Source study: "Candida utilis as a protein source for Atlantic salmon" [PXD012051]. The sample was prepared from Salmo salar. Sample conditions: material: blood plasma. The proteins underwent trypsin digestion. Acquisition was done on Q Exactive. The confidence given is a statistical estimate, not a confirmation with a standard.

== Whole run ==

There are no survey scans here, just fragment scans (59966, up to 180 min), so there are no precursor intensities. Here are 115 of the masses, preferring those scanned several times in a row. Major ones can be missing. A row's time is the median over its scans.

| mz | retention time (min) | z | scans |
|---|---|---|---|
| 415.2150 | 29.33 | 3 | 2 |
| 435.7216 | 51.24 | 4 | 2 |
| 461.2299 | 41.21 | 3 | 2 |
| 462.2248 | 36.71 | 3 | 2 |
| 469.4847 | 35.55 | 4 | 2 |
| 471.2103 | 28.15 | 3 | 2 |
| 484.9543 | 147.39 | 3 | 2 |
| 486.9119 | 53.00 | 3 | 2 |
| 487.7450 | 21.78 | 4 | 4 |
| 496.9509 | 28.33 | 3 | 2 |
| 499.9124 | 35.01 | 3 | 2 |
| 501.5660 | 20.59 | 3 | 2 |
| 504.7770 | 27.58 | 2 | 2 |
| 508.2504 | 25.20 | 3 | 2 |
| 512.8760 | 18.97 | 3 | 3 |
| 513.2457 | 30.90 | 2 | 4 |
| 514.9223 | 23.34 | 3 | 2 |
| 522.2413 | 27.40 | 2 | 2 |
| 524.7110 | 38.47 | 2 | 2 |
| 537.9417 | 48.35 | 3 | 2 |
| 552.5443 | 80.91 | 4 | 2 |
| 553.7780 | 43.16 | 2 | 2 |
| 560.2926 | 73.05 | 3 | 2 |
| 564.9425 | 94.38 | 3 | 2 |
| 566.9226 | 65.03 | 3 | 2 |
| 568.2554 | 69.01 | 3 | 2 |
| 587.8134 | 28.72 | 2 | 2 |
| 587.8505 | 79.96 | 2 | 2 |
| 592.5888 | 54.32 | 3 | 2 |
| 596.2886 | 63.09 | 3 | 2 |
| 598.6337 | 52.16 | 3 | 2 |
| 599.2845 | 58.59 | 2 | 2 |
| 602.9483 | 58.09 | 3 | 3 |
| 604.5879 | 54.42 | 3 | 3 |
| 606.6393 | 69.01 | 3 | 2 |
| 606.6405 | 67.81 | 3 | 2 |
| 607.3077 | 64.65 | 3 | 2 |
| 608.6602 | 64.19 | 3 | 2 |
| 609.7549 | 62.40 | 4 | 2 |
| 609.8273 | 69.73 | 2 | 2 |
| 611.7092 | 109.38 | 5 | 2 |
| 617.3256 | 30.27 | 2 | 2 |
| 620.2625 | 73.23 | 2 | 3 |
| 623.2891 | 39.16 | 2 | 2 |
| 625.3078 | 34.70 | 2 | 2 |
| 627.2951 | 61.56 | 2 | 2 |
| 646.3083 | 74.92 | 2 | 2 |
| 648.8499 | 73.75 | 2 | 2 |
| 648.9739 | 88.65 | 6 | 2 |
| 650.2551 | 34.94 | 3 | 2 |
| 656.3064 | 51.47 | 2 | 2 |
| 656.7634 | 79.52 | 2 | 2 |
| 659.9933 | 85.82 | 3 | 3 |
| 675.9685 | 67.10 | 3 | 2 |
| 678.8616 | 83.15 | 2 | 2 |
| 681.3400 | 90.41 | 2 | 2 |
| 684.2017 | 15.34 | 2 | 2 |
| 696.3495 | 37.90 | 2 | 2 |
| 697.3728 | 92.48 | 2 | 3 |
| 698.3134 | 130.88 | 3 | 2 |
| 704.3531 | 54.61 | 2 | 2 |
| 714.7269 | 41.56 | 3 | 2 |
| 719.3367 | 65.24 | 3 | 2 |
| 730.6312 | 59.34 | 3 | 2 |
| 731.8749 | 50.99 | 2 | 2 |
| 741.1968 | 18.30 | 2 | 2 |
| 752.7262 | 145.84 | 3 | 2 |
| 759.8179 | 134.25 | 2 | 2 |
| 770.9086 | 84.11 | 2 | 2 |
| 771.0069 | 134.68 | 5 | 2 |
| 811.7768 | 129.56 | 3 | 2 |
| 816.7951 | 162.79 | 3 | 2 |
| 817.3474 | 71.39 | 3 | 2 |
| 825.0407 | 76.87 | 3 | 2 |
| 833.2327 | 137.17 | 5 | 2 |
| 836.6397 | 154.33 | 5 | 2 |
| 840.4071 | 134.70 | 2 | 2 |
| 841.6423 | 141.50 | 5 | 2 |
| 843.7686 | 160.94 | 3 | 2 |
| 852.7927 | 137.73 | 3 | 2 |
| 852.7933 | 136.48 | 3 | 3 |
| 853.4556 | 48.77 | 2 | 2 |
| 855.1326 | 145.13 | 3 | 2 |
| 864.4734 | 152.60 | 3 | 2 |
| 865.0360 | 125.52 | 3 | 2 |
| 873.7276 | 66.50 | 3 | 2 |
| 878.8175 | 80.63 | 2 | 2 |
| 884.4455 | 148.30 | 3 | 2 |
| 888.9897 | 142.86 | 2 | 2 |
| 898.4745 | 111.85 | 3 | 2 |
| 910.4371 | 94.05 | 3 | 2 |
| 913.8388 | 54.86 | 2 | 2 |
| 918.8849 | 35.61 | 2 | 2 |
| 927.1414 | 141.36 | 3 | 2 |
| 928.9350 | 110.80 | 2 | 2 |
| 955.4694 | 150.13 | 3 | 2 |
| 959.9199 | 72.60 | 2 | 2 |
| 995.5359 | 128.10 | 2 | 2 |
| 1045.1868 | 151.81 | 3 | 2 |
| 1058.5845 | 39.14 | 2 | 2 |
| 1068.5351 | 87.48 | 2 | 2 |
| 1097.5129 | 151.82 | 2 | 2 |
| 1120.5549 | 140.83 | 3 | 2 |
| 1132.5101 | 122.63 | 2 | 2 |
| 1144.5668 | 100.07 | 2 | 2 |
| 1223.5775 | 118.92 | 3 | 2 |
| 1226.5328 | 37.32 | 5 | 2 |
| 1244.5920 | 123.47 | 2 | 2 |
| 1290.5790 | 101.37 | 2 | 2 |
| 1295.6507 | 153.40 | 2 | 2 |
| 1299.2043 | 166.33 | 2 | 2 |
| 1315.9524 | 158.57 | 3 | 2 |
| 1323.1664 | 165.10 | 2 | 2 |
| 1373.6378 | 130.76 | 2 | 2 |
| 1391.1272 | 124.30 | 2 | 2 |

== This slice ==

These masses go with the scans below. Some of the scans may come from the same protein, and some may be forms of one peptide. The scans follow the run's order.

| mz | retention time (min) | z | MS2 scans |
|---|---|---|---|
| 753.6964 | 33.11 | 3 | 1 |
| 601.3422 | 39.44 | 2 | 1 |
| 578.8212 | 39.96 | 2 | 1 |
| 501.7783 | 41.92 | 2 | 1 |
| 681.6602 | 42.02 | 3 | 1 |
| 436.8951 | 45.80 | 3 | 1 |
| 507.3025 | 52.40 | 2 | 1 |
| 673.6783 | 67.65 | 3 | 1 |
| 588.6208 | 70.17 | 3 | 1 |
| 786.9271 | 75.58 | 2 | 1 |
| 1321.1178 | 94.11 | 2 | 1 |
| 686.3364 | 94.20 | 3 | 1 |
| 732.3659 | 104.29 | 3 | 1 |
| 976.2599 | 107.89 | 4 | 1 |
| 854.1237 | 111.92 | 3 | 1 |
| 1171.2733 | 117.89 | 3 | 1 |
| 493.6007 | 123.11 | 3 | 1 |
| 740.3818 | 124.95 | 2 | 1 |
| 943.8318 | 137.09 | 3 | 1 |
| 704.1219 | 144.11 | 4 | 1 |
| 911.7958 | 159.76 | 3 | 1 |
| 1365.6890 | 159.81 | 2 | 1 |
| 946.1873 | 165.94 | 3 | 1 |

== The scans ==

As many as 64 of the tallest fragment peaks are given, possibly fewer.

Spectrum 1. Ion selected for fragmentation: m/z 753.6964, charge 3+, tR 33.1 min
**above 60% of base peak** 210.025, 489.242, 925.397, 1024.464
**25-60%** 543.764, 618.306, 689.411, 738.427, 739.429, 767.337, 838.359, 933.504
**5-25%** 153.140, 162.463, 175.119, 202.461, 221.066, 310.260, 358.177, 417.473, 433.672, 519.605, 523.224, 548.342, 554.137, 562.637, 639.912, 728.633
Candidate: SKVNNHALNQEVSAYN(+0.98)NAER
Confidence: probable, 85%
Also possible: none
Protein: Apolipoprotein B-100 isoform X1 (apobb.1, A0A1S3M8X5)
Marked peaks:
* 489.242 = y4
* 925.397 = y8
* 1024.464 = y9
* 767.337 = y6
* 838.359 = y7
* 618.306 = b11 2+
* 175.119 = y1
* 358.177 = y3-NH3

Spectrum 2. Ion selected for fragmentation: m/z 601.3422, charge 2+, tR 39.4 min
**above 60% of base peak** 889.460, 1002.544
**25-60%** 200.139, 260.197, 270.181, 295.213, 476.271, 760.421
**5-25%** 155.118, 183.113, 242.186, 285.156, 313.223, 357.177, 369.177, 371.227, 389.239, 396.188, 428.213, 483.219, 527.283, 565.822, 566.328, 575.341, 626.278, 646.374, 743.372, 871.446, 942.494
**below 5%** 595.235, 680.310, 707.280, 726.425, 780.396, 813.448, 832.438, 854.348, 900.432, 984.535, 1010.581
Candidate: AKIENAVSELK
Confidence: possible, 50%
Also possible: AKLENAVSELK - possible, 50%
Protein: Apolipoprotein B-100 isoform X1 (apobb.1, A0A1S3M8X5)
Marked peaks (best match):
* 1002.544 = y9
* 889.460 = y8
* 200.139 = b2
* 476.271 = y4
* 260.197 = y2
* 760.421 = y7
* 295.213 = b3-H2O
* 313.223 = b3
* 575.341 = y5
* 646.374 = y6
* 428.213 = int. IENA
* 566.328 = y10 2+ M+1
* 871.446 = y8-H2O
* 371.227 = y3-H2O
* 565.822 = y10 2+
* 942.494 = b9
* 285.156 = int. NAV
* 183.113 = b2-NH3
* 242.186 = y2-H2O
* 357.177 = int. IEN
* 389.239 = y3
* 984.535 = y9-H2O
* 726.425 = b7
* 813.448 = b8

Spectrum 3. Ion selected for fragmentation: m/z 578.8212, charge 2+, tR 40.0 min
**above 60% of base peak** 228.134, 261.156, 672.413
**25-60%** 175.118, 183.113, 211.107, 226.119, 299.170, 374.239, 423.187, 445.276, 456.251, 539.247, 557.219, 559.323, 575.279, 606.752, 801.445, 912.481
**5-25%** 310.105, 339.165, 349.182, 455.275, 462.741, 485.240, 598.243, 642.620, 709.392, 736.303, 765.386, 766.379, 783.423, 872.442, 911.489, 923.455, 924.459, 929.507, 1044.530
Candidate: LNQELNAINK
Confidence: confident, 99%
Also possible: none
Protein: Apolipoprotein B-100 isoform X1 (apobb.1, A0A1S3M8X5)
Marked peaks:
* 261.156 = y2
* 672.413 = y6
* 228.134 = b2
* 559.323 = y5
* 299.170 = int. LNA
* 801.445 = y7
* 912.481 = y8-NH3
* 211.107 = b2-NH3
* 456.251 = y8-H2O 2+
* 445.276 = y4
* 374.239 = y3
* 911.489 = y8-H2O
* 929.507 = y8
* 766.379 = b7-NH3
* 485.240 = b4
* 765.386 = b7-H2O
* 339.165 = b3-NH3

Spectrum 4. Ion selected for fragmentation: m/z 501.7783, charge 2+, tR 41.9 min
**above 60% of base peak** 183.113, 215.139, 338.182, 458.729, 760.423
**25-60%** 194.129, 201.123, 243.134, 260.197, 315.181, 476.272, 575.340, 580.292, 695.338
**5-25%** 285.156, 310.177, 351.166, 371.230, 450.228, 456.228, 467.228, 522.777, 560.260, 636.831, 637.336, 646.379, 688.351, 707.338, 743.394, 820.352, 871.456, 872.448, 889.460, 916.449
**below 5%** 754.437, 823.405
Candidate: IENAVSELK
Confidence: possible, 50%
Also possible: LENAVSELK - possible, 50%
Protein: Apolipoprotein B-100 isoform X1 (apobb.1, A0A1S3M8X5)
Marked peaks (best match):
* 215.139 = a2
* 760.423 = y7
* 476.272 = y4
* 243.134 = b2
* 260.197 = y2
* 315.181 = y6-NH3 2+
* 575.340 = y5
* 646.379 = y6
* 889.460 = y8
* 285.156 = int. NAV
* 743.394 = y7-NH3
* 371.230 = y3-H2O
* 871.456 = y8-H2O

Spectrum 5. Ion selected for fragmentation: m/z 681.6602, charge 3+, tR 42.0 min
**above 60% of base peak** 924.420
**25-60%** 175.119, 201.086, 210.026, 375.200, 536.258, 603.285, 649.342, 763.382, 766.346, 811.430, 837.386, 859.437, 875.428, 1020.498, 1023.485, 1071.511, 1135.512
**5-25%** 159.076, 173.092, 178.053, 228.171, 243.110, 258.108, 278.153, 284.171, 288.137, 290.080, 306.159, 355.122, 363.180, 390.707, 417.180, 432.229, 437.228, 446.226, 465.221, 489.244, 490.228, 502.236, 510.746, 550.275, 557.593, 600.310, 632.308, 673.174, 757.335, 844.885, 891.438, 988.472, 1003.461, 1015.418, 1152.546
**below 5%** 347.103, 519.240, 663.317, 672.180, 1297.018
Candidate: VNNHALNQEVSAYNNAER
Confidence: confident, 99%
Also possible: none
Protein: Apolipoprotein B-100 isoform X1 (apobb.1, A0A1S3M8X5)
Marked peaks:
* 924.420 = y8
* 766.346 = y6
* 375.200 = y3
* 1135.512 = y10-NH3
* 837.386 = y7
* 1023.485 = y9
* 649.342 = b6
* 603.285 = y5
* 175.119 = y1
* 536.258 = b5
* 201.086 = int. AE
* 1020.498 = b9
* 763.382 = b7
* 891.438 = b8
* 632.308 = b6-NH3
* 1003.461 = b9-NH3
* 446.226 = b8 2+
* 173.092 = int. AE-CO
* 159.076 = int. SA
* 502.236 = b9-NH3 2+
* 510.746 = b9 2+
* 465.221 = b4
* 489.244 = y4
* 437.228 = a4
* 258.108 = int. QE
* 243.110 = int. NQ

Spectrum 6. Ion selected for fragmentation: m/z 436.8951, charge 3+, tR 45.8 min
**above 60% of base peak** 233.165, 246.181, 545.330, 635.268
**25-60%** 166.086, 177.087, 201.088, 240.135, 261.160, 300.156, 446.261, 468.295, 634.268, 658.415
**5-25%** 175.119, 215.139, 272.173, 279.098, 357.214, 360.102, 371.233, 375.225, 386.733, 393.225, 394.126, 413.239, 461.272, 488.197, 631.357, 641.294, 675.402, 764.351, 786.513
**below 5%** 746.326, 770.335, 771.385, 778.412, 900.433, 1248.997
Candidate: YDDEKIVAEVK
Confidence: confident, 99%
Also possible: none
Protein: Apolipoprotein B-100 isoform X1 (apobb.1, A0A1S3M8X5)
Marked peaks:
* 246.181 = y2
* 545.330 = y5
* 446.261 = y4
* 658.415 = y6
* 300.156 = int. VAE
* 357.214 = y3-H2O
* 413.239 = int. IVAE
* 394.126 = b3
* 279.098 = b2
* 786.513 = y7
* 360.102 = int. DDE
* 375.225 = y3
* 764.351 = b6
* 488.197 = int. DDEK

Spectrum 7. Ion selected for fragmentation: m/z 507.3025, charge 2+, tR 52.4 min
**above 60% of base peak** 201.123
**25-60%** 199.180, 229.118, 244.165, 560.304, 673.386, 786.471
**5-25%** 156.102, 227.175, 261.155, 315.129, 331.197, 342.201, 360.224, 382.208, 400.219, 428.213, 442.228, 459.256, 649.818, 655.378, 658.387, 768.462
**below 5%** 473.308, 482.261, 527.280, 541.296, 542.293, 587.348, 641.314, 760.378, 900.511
Candidate: LLEANLVNK
Confidence: confident, 99%
Also possible: none
Protein: Apolipoprotein B-100 isoform X1 (apobb.1, A0A1S3M8X5)
Marked peaks:
* 199.180 = a2
* 261.155 = y2
* 227.175 = b2
* 315.129 = int. EAN
* 360.224 = y3
* 428.213 = int. LEAN
* 658.387 = y6
* 900.511 = y8
* 473.308 = y4
* 587.348 = y5
* 541.296 = b5

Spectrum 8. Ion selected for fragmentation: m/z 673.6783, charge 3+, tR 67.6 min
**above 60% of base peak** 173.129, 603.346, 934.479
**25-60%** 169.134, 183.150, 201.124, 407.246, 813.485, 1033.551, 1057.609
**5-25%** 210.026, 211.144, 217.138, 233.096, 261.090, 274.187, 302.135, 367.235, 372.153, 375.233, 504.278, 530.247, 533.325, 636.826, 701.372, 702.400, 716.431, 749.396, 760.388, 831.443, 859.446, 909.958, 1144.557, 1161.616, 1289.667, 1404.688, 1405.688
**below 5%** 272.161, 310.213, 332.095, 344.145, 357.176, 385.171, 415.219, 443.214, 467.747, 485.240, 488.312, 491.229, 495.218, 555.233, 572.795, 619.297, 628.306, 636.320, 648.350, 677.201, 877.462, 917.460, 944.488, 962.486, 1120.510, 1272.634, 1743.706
Candidate: TVSDVLDQQVGQTDMKVR
Confidence: confident, 99%
Also possible: none
Protein: Apolipoprotein B-100 isoform X1 (apobb.1, A0A1S3M8X5)
Marked peaks:
* 173.129 = a2
* 934.479 = y8
* 1033.551 = y9
* 201.124 = b2
* 302.135 = int. VSD
* 533.325 = y4
* 749.396 = y6
* 1161.616 = y10
* 1405.688 = y12 M+1
* 1404.688 = y12
* 636.826 = y11-NH3 2+
* 274.187 = y2
* 859.446 = y7-H2O
* 1289.667 = y11
* 372.153 = int. DQQ
* 909.958 = y16 2+
* 443.214 = int. DVLD
* 917.460 = y8-NH3
* 877.462 = y7
* 648.350 = y5
* 1272.634 = y11-NH3
* 357.176 = int. LDQ
* 572.795 = y10-NH3 2+
* 415.219 = int. SDVL
* 385.171 = b4-H2O
* 467.747 = y8 2+
* 485.240 = int. LDQQ
* 636.320 = y11-H2O 2+

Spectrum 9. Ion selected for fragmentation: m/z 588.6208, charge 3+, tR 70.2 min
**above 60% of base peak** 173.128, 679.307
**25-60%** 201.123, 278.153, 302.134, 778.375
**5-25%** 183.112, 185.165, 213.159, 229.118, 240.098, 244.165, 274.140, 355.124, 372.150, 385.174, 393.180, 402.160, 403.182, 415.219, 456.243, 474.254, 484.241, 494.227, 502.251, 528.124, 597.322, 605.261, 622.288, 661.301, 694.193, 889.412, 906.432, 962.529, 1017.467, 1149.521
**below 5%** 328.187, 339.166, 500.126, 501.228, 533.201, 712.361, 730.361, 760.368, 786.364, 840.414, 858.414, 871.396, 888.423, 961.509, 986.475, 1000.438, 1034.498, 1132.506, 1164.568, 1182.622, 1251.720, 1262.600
Compared with scan 8, the neutral mass is about 255.17 Da lighter. Shared peaks include scan 8's b2. Moved by the same mass: that scan's y4 to 278.153 (y2 here), y5 to 393.180 (y3 here), y6 to 494.227 (y4 here), y7 to 622.288 (y5 here), y8 to 679.307 (y6 here).
Candidate: TVSDVLDQQVGQTDMK
Confidence: confident, 99%
Also possible: none
Protein: Apolipoprotein B-100 isoform X1 (apobb.1, A0A1S3M8X5)
Marked peaks:
* 173.128 = a2
* 679.307 = y6
* 778.375 = y7
* 278.153 = y2
* 201.123 = b2
* 302.134 = int. VSD
* 494.227 = y4
* 484.241 = b5-H2O
* 403.182 = b4
* 385.174 = b4-H2O
* 502.251 = b5
* 889.412 = y8-NH3
* 185.165 = int. VL-CO
* 393.180 = y3
* 1149.521 = y10
* 597.322 = b6-H2O
* 906.432 = y8
* 661.301 = y6-H2O
* 605.261 = y5-NH3
* 402.160 = int. GQTD
* 474.254 = a5
* 229.118 = int. LD
* 372.150 = int. DQQ
* 456.243 = int. VLDQ
* 415.219 = int. SDVL
* 183.112 = b2-H2O
* 1017.467 = y9-NH3
* 213.159 = int. VL
* 622.288 = y5
* 328.187 = int. DVL
* 888.423 = y8-H2O
* 730.361 = b7
* 1034.498 = y9
* 760.368 = y7-H2O
* 986.475 = b9
* 1262.600 = y11
* 840.414 = b8-H2O
* 858.414 = b8

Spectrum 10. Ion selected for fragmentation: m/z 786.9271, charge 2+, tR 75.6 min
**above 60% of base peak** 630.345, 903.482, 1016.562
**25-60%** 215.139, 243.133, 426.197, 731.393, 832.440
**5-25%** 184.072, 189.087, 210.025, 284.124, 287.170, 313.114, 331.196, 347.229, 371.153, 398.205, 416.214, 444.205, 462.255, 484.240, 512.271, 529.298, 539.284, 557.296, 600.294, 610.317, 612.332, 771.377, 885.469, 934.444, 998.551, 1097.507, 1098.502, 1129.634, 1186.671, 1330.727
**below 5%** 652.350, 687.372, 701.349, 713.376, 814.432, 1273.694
Candidate: IEGSGLLATTPADSIK
Confidence: confident, 99%
Also possible: none
Protein: Apolipoprotein B-100 isoform X1 (apobb.1, A0A1S3M8X5)
Marked peaks:
* 630.345 = y6
* 903.482 = y9
* 1016.562 = y10
* 832.440 = y8
* 215.139 = a2
* 426.197 = b5-H2O
* 731.393 = y7
* 243.133 = b2
* 347.229 = y3
* 284.124 = int. PAD
* 539.284 = b6-H2O
* 529.298 = a6
* 1330.727 = y14
* 444.205 = b5
* 371.153 = int. PADS
* 416.214 = a5
* 1186.671 = y12
* 557.296 = b6
* 462.255 = y4
* 1129.634 = y11
* 612.332 = y6-H2O
* 885.469 = y9-H2O
* 484.240 = int. PADSI
* 998.551 = y10-H2O
* 814.432 = y8-H2O
* 713.376 = y7-H2O
* 1273.694 = y13

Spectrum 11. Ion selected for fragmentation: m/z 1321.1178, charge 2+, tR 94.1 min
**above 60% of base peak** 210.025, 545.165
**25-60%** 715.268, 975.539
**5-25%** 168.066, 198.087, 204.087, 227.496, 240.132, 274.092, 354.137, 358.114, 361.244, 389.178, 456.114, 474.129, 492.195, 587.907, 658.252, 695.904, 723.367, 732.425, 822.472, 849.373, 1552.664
Candidate: C(+57.02)DTN(-17.03)ALGMNIHNQVDGSVGSGAVTIK
Confidence: unlikely, 35%
Also possible: none
Protein: Apolipoprotein B-100 isoform X1 (apobb.1, A0A1S3M8X5), if the peptide is right
Marked peaks:
* 545.165 = b5
* 975.539 = y11
* 715.268 = b7
* 474.129 = b4
* 658.252 = b6
* 361.244 = y3
* 732.425 = y8
* 456.114 = b4-H2O

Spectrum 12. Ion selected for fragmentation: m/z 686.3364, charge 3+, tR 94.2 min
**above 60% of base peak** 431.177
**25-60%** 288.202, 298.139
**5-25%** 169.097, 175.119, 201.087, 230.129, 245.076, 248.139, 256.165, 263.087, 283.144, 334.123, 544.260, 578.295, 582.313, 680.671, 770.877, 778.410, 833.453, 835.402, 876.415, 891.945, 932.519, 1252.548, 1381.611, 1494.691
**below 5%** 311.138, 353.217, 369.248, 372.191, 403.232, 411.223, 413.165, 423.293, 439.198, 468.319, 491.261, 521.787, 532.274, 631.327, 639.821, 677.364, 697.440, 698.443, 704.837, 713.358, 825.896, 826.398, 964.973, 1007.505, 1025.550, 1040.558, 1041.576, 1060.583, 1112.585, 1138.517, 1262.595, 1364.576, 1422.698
Candidate: QFIENFDRTQFVEDLR
Confidence: probable, 90%
Also possible: none
Protein: Apolipoprotein B-100 isoform X1 (apobb.1, A0A1S3M8X5)
Marked peaks:
* 288.202 = y2
* 175.119 = y1
* 876.415 = b14-H2O 2+
* 248.139 = a2
* 582.313 = y9 2+
* 778.410 = y6
* 680.671 = prec-NH3 3+
* 713.358 = y11 2+
* 826.398 = y13-NH3 2+
* 964.973 = y15 2+
* 825.896 = y13-H2O 2+
* 704.837 = b11-H2O 2+
* 403.232 = y3
* 639.821 = y10 2+
* 1262.595 = b10-NH3
* 532.274 = y4
* 1007.505 = y8
* 372.191 = b3-NH3

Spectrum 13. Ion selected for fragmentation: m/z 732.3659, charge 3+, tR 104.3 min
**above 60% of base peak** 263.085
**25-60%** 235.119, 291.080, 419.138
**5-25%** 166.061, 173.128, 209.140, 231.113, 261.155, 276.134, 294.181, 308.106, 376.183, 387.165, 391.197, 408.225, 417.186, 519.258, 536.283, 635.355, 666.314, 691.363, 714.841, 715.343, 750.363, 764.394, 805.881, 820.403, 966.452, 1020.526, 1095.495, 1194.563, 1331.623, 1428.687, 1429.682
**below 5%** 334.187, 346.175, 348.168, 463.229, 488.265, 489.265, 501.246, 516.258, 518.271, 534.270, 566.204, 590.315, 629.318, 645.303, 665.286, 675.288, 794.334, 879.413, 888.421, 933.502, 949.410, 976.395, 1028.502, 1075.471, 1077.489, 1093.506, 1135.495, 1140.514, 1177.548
Candidate: ASITQQLDNGFSLETTLDNK
Confidence: probable, 90%
Also possible: none
Protein: Apolipoprotein B-100 isoform X1 (apobb.1, A0A1S3M8X5)
Marked peaks:
* 691.363 = y6
* 820.403 = y7
* 261.155 = y2
* 1020.526 = y9
* 376.183 = y3
* 489.265 = y4
* 590.315 = y5
* 933.502 = y8
* 1028.502 = b10
* 629.318 = b6

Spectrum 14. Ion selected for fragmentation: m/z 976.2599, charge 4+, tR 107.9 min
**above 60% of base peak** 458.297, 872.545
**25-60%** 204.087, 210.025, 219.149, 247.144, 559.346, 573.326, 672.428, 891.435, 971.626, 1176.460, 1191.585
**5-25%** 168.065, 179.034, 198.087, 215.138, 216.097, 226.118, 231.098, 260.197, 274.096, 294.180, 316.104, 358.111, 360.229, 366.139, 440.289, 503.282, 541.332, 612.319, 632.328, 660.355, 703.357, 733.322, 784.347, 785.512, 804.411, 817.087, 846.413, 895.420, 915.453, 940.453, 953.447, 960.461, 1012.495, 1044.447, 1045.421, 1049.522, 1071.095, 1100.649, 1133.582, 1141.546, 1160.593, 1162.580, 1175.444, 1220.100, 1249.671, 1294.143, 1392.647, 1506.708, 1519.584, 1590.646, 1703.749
Candidate: SSSKIEATSPMGLNVN(+0.98)LEHTGQVGFNTEVSILTPTLK selected as M+1
Confidence: unlikely, 35%
Also possible: SSSKIEATSPMGLNVNLEHTGQVGFNTEVSILTPTLK selected as M+2 - unlikely, 30%; SSSKIEATSPMGLN(+0.98)VNLEHTGQVGFNTEVSILTPTLK selected as M+1 - unlikely, 20%
Protein: Apolipoprotein B-100 isoform X1 (apobb.1, A0A1S3M8X5)
Marked peaks (best match):
* 458.297 = y4
* 872.545 = y8
* 559.346 = y5
* 672.428 = y6
* 971.626 = y9
* 891.435 = b9
* 1191.585 = b23 2+
* 503.282 = b5
* 1100.649 = y10
* 1220.100 = b24 2+
* 632.328 = b6
* 1392.647 = b27-NH3 2+
* 216.097 = int. NT
* 785.512 = y7
* 215.138 = int. LT
* 703.357 = b7
* 541.332 = y5-H2O
* 260.197 = y2
* 1133.582 = y32 3+
* 804.411 = b8
* 198.087 = int. NT-H2O
* 1506.708 = b29-NH3 2+
* 440.289 = y4-H2O
* 231.098 = int. TE
* 1049.522 = b20 2+
* 1249.671 = y23 2+
* 612.319 = int. PMGLNV

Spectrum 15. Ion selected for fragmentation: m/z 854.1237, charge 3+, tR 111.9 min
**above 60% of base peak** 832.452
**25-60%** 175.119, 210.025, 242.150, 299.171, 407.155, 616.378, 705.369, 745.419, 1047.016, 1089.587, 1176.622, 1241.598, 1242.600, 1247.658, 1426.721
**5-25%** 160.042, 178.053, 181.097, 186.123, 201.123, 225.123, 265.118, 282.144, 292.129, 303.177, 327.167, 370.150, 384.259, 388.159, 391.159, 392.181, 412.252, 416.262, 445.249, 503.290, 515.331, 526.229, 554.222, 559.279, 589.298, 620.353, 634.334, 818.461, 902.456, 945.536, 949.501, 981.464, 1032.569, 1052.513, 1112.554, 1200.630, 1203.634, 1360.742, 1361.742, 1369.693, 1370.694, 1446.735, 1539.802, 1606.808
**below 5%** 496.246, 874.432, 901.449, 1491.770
Candidate: IQGIVDVTKDMIASGSLSETVIQR
Confidence: confident, 99%
Also possible: none
Protein: Apolipoprotein B-100 isoform X1 (apobb.1, A0A1S3M8X5)
Marked peaks:
* 832.452 = y7
* 1247.658 = y12
* 1176.622 = y11
* 299.171 = b3
* 242.150 = b2
* 1089.587 = y10
* 616.378 = y5
* 175.119 = y1
* 745.419 = y6
* 945.536 = y8
* 1032.569 = y9
* 416.262 = y3
* 1200.630 = b11
* 303.177 = y2
* 1606.808 = y15
* 384.259 = a4
* 225.123 = b2-NH3
* 1361.742 = y13 M+1
* 201.123 = int. VT
* 1360.742 = y13
* 515.331 = y4
* 412.252 = b4
* 282.144 = b3-NH3
* 1491.770 = y14

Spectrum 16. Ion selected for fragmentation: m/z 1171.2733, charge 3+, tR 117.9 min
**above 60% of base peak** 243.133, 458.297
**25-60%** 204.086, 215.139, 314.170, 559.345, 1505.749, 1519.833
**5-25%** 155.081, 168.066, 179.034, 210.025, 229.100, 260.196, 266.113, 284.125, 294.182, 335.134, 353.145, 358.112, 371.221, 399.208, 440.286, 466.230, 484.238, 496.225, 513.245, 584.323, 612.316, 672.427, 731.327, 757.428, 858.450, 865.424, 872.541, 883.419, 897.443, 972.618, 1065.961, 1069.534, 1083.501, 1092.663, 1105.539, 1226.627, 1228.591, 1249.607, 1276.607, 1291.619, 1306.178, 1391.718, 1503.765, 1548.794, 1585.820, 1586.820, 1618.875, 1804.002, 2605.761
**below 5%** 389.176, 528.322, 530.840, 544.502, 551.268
Candidate: IEATSPMGLNVN(+0.98)LEHTGQVGFNTEVSILTPTLK
Confidence: unlikely, 30%
Also possible: IEATSPMGLNVNLEHTGQVGFNTEVSILTPTLK selected as M+1 - unlikely, 25%; IEATSPMGLN(+0.98)VNLEHTGQVGFNTEVSILTPTLK - unlikely, 20%
Protein: Apolipoprotein B-100 isoform X1 (apobb.1, A0A1S3M8X5), if the peptide is right
Marked peaks (best match):
* 458.297 = y4
* 243.133 = b2
* 215.139 = a2
* 559.345 = y5
* 314.170 = b3
* 1519.833 = y14
* 872.541 = y8
* 1391.718 = y26 2+
* 440.286 = y4-H2O
* 1804.002 = y17
* 484.238 = b5-H2O
* 672.427 = y6
* 260.196 = y2
* 1228.591 = b12
* 229.100 = int. PM
* 612.316 = int. PMGLNV
* 883.419 = b17 2+
* 513.245 = int. PMGLN
* 399.208 = int. PMGL

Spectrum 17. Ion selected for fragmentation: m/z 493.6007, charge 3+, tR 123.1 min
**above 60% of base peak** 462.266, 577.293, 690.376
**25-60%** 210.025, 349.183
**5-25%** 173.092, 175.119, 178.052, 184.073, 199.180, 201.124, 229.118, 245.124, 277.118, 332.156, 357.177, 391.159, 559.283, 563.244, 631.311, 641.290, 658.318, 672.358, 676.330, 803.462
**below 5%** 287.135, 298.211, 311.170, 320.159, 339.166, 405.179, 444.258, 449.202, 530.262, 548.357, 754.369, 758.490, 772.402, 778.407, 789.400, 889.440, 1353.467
Candidate: TAFENLLIDLSSR
Confidence: confident, 99%
Also possible: none
Protein: Apolipoprotein B-100 isoform X1 (apobb.1, A0A1S3M8X5)
Marked peaks:
* 577.293 = y5
* 690.376 = y6
* 462.266 = y4
* 349.183 = y3
* 676.330 = b6
* 391.159 = int. FEN
* 563.244 = b5
* 277.118 = int. FE
* 175.119 = y1
* 201.124 = int. LS
* 229.118 = int. ID
* 658.318 = b6-H2O
* 803.462 = y7
* 245.124 = y2-NH3
* 173.092 = b2
* 332.156 = y3-NH3
* 559.283 = y5-H2O
* 357.177 = int. ENL
* 320.159 = b3
* 339.166 = int. ENL-H2O
* 444.258 = y4-H2O
* 449.202 = b4

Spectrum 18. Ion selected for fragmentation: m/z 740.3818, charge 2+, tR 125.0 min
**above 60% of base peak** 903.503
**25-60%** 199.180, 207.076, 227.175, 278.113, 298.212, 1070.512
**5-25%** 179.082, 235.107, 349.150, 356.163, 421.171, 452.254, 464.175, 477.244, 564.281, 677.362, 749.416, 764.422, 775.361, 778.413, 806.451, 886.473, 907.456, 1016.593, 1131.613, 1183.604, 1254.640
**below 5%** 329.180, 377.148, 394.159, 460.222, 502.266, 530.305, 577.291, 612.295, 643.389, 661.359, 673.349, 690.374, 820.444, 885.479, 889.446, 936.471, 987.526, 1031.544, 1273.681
Candidate: (+43.01)-YAADIPYLQNLR
Confidence: probable, 90%
Also possible: none
Protein: Apolipoprotein B-100 isoform X1 (apobb.1, A0A1S3M8X5)
Marked peaks:
* 903.503 = y7
* 207.076 = b1
* 278.113 = b2
* 179.082 = a1
* 1131.613 = y9
* 1016.593 = y8
* 349.150 = b3
* 464.175 = b4
* 886.473 = y7-NH3
* 452.254 = y7 2+
* 806.451 = y6
* 643.389 = y5
* 1273.681 = y11
* 530.305 = y4
* 502.266 = int. PYLQ

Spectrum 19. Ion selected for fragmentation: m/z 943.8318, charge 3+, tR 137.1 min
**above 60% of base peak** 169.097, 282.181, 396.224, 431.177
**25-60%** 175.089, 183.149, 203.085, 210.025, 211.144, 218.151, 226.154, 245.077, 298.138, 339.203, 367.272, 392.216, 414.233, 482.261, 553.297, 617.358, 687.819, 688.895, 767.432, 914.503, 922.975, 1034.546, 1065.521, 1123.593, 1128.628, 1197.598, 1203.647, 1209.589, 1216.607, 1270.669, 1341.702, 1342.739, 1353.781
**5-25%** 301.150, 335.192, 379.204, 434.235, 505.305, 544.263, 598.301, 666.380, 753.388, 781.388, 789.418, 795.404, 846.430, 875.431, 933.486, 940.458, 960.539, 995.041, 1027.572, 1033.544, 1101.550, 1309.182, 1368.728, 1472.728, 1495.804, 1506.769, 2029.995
Candidate: SALNDM(+15.99)KVENANALTITLFTLAFTSK
Confidence: probable, 90%
Also possible: none
Protein: Apolipoprotein B-100 isoform X1 (apobb.1, A0A1S3M8X5)
Marked peaks:
* 914.503 = y8
* 687.819 = b13 2+
* 1128.628 = y10
* 553.297 = y5
* 767.432 = y7
* 482.261 = y4
* 1027.572 = y9
* 335.192 = y3
* 875.431 = b8
* 666.380 = y6

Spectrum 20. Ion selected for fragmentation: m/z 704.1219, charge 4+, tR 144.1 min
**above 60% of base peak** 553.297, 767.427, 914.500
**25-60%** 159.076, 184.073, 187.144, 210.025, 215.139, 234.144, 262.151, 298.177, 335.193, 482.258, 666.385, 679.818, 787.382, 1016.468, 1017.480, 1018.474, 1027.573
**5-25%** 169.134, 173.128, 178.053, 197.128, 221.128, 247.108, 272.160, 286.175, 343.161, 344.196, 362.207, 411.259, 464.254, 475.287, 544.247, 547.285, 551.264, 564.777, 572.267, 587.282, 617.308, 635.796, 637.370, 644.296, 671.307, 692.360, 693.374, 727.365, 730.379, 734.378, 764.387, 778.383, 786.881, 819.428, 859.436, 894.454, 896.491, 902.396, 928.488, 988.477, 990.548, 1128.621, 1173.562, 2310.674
Against scan 19, the neutral mass is about 16.02 Da lighter. Recurring here: that scan's y3, y4, y5, y6, y7, y8, y9 and y10. Shifted by that mass, divided by the ion's charge: that scan's b13 2+ to 679.818.
Candidate: SALNDMKVENANALTITLFTLAFTSK
Confidence: confident, 99%
Also possible: none
Protein: Apolipoprotein B-100 isoform X1 (apobb.1, A0A1S3M8X5)
Marked peaks:
* 914.500 = y8
* 553.297 = y5
* 767.427 = y7
* 187.144 = int. LT-CO
* 679.818 = b13 2+
* 335.193 = y3
* 666.385 = y6
* 482.258 = y4
* 215.139 = int. LT
* 1027.573 = y9
* 159.076 = b2
* 234.144 = y2
* 1128.621 = y10
* 896.491 = y8-H2O
* 362.207 = int. TLF
* 644.296 = b12 2+
* 344.196 = int. TLF-H2O
* 786.881 = b15 2+
* 286.175 = int. ALT
* 778.383 = b15-NH3 2+
* 859.436 = b8
* 1173.562 = b11
* 343.161 = int. LND
* 464.254 = y4-H2O
* 197.128 = int. LT-H2O
* 587.282 = b11 2+
* 671.307 = b13-NH3 2+
* 272.160 = b3
* 635.796 = b12-NH3 2+
* 475.287 = int. ITLF
* 727.365 = b14-H2O 2+
* 988.477 = b9

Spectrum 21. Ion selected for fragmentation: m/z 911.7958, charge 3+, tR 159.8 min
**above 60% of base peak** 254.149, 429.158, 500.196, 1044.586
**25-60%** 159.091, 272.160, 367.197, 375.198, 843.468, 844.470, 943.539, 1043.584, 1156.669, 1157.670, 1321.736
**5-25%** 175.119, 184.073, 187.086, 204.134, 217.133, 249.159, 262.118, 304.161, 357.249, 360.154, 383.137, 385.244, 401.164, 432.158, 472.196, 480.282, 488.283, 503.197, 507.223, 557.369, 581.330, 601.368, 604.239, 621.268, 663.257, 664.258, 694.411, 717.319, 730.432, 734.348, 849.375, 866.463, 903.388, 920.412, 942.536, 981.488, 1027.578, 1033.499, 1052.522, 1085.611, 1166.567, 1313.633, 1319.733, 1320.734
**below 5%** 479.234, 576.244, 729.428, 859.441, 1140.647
Candidate: ASIIPFDFNLDAIFNADGDLTLYGK selected as M+3
Confidence: probable, 95%
Also possible: none
Protein: Apolipoprotein B-100 isoform X1 (apobb.1, A0A1S3M8X5)
Marked peaks:
* 254.149 = b3-H2O
* 272.160 = b3
* 367.197 = y3
* 360.154 = int. PFD
* 204.134 = y2
* 981.488 = y9
* 866.463 = y8
* 734.348 = int. PFDFNL
* 1052.522 = y10
* 1313.633 = y12
* 401.164 = int. DGDL
* 694.411 = y6
* 480.282 = y4
* 621.268 = int. PFDFN
* 1166.567 = y11
* 581.330 = y5
* 357.249 = a4
* 385.244 = b4
* 507.223 = int. PFDF

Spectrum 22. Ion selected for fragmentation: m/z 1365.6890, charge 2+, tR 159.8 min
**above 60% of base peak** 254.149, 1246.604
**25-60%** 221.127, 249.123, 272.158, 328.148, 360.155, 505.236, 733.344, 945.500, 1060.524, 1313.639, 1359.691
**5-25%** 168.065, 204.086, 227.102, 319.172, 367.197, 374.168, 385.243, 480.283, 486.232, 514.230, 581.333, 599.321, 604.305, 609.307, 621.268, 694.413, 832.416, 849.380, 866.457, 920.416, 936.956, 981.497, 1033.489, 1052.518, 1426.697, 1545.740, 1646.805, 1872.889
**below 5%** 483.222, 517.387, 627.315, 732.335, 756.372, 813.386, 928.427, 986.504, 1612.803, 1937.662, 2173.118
Candidate: ASIIPFDFNLDAIFNADGDLTLYGK
Confidence: confident, 99%
Also possible: none
Protein: Apolipoprotein B-100 isoform X1 (apobb.1, A0A1S3M8X5)
Marked peaks:
* 254.149 = b3-H2O
* 360.155 = int. PFD
* 272.158 = b3
* 1313.639 = y12
* 367.197 = y3
* 621.268 = int. PFDFN
* 1052.518 = y10
* 866.457 = y8
* 694.413 = y6
* 480.283 = y4
* 1426.697 = y13
* 981.497 = y9
* 385.243 = b4
* 581.333 = y5
* 1612.803 = y15

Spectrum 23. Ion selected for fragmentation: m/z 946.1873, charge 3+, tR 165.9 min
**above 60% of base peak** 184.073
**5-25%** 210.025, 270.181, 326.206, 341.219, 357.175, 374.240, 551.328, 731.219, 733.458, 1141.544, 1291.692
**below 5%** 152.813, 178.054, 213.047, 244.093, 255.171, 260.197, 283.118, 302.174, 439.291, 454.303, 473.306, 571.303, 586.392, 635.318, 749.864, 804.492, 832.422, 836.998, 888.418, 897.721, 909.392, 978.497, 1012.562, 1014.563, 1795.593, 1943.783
Candidate: QDLITLTQVYAVSLEDLEAFLVNLK selected as M+1
Confidence: probable, 90%
Also possible: none
Protein: Apolipoprotein B-100 isoform X1 (apobb.1, A0A1S3M8X5)
Marked peaks:
* 374.240 = y3
* 357.175 = b3
* 733.458 = y6
* 473.306 = y4
* 1012.562 = b9
* 804.492 = y7
* 260.197 = y2
* 586.392 = y5
* 571.303 = b5
* 244.093 = b2

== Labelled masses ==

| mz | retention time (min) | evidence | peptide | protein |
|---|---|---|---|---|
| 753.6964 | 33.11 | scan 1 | SKVNNHALNQEVSAYN(+0.98)NAER | apobb.1 |
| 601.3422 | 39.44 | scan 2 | AKIENAVSELK (I or L uncertain) | apobb.1 |
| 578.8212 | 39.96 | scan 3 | LNQELNAINK | apobb.1 |
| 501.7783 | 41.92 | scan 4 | IENAVSELK (I or L uncertain) | apobb.1 |
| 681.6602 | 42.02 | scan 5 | VNNHALNQEVSAYNNAER | apobb.1 |
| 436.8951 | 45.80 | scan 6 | YDDEKIVAEVK | apobb.1 |
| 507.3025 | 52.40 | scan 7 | LLEANLVNK | apobb.1 |
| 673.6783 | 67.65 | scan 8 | TVSDVLDQQVGQTDMKVR | apobb.1 |
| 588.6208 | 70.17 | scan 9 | TVSDVLDQQVGQTDMK | apobb.1 |
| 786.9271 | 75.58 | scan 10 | IEGSGLLATTPADSIK | apobb.1 |
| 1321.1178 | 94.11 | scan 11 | C(+57.02)DTN(-17.03)ALGMNIHNQVDGSVGSGAVTIK (only a guess) | apobb.1, if the peptide is right |
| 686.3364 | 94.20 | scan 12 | QFIENFDRTQFVEDLR | apobb.1 |
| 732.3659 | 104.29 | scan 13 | ASITQQLDNGFSLETTLDNK | apobb.1 |
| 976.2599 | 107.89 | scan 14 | SSSKIEATSPMGLNVN(+0.98)LEHTGQVGFNTEVSILTPTLK selected as M+1 (uncertain) | apobb.1 |
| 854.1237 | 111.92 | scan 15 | IQGIVDVTKDMIASGSLSETVIQR | apobb.1 |
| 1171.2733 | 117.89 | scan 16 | IEATSPMGLNVN(+0.98)LEHTGQVGFNTEVSILTPTLK (only a guess) | apobb.1, if the peptide is right |
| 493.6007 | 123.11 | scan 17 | TAFENLLIDLSSR | apobb.1 |
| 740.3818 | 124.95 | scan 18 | (+43.01)-YAADIPYLQNLR | apobb.1 |
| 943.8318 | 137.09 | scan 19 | SALNDM(+15.99)KVENANALTITLFTLAFTSK | apobb.1 |
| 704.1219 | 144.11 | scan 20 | SALNDMKVENANALTITLFTLAFTSK | apobb.1 |
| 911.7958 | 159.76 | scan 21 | ASIIPFDFNLDAIFNADGDLTLYGK selected as M+3 | apobb.1 |
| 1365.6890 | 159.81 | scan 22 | ASIIPFDFNLDAIFNADGDLTLYGK | apobb.1 |
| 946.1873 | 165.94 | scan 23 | QDLITLTQVYAVSLEDLEAFLVNLK selected as M+1 | apobb.1 |

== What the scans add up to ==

- Scans 1, 2, 3, 4, 5, 6, 7, 8, 9, 10, 12, 13, 14, 15, 17, 18, 19, 20, 21, 22 and 23: 19 peptides of Apolipoprotein B-100 isoform X1 (apobb.1, A0A1S3M8X5). These scans cover residues 1145-1155, 1175-1192, 1209-1220, 1360-1375, 1408-1444, 1650-1675, 1709-1717, 1804-1828, 1854-1873, 1891-1910, 2015-2086 and 2132-2158 of its 3630 residues. Scans 11 and 16 may belong here too.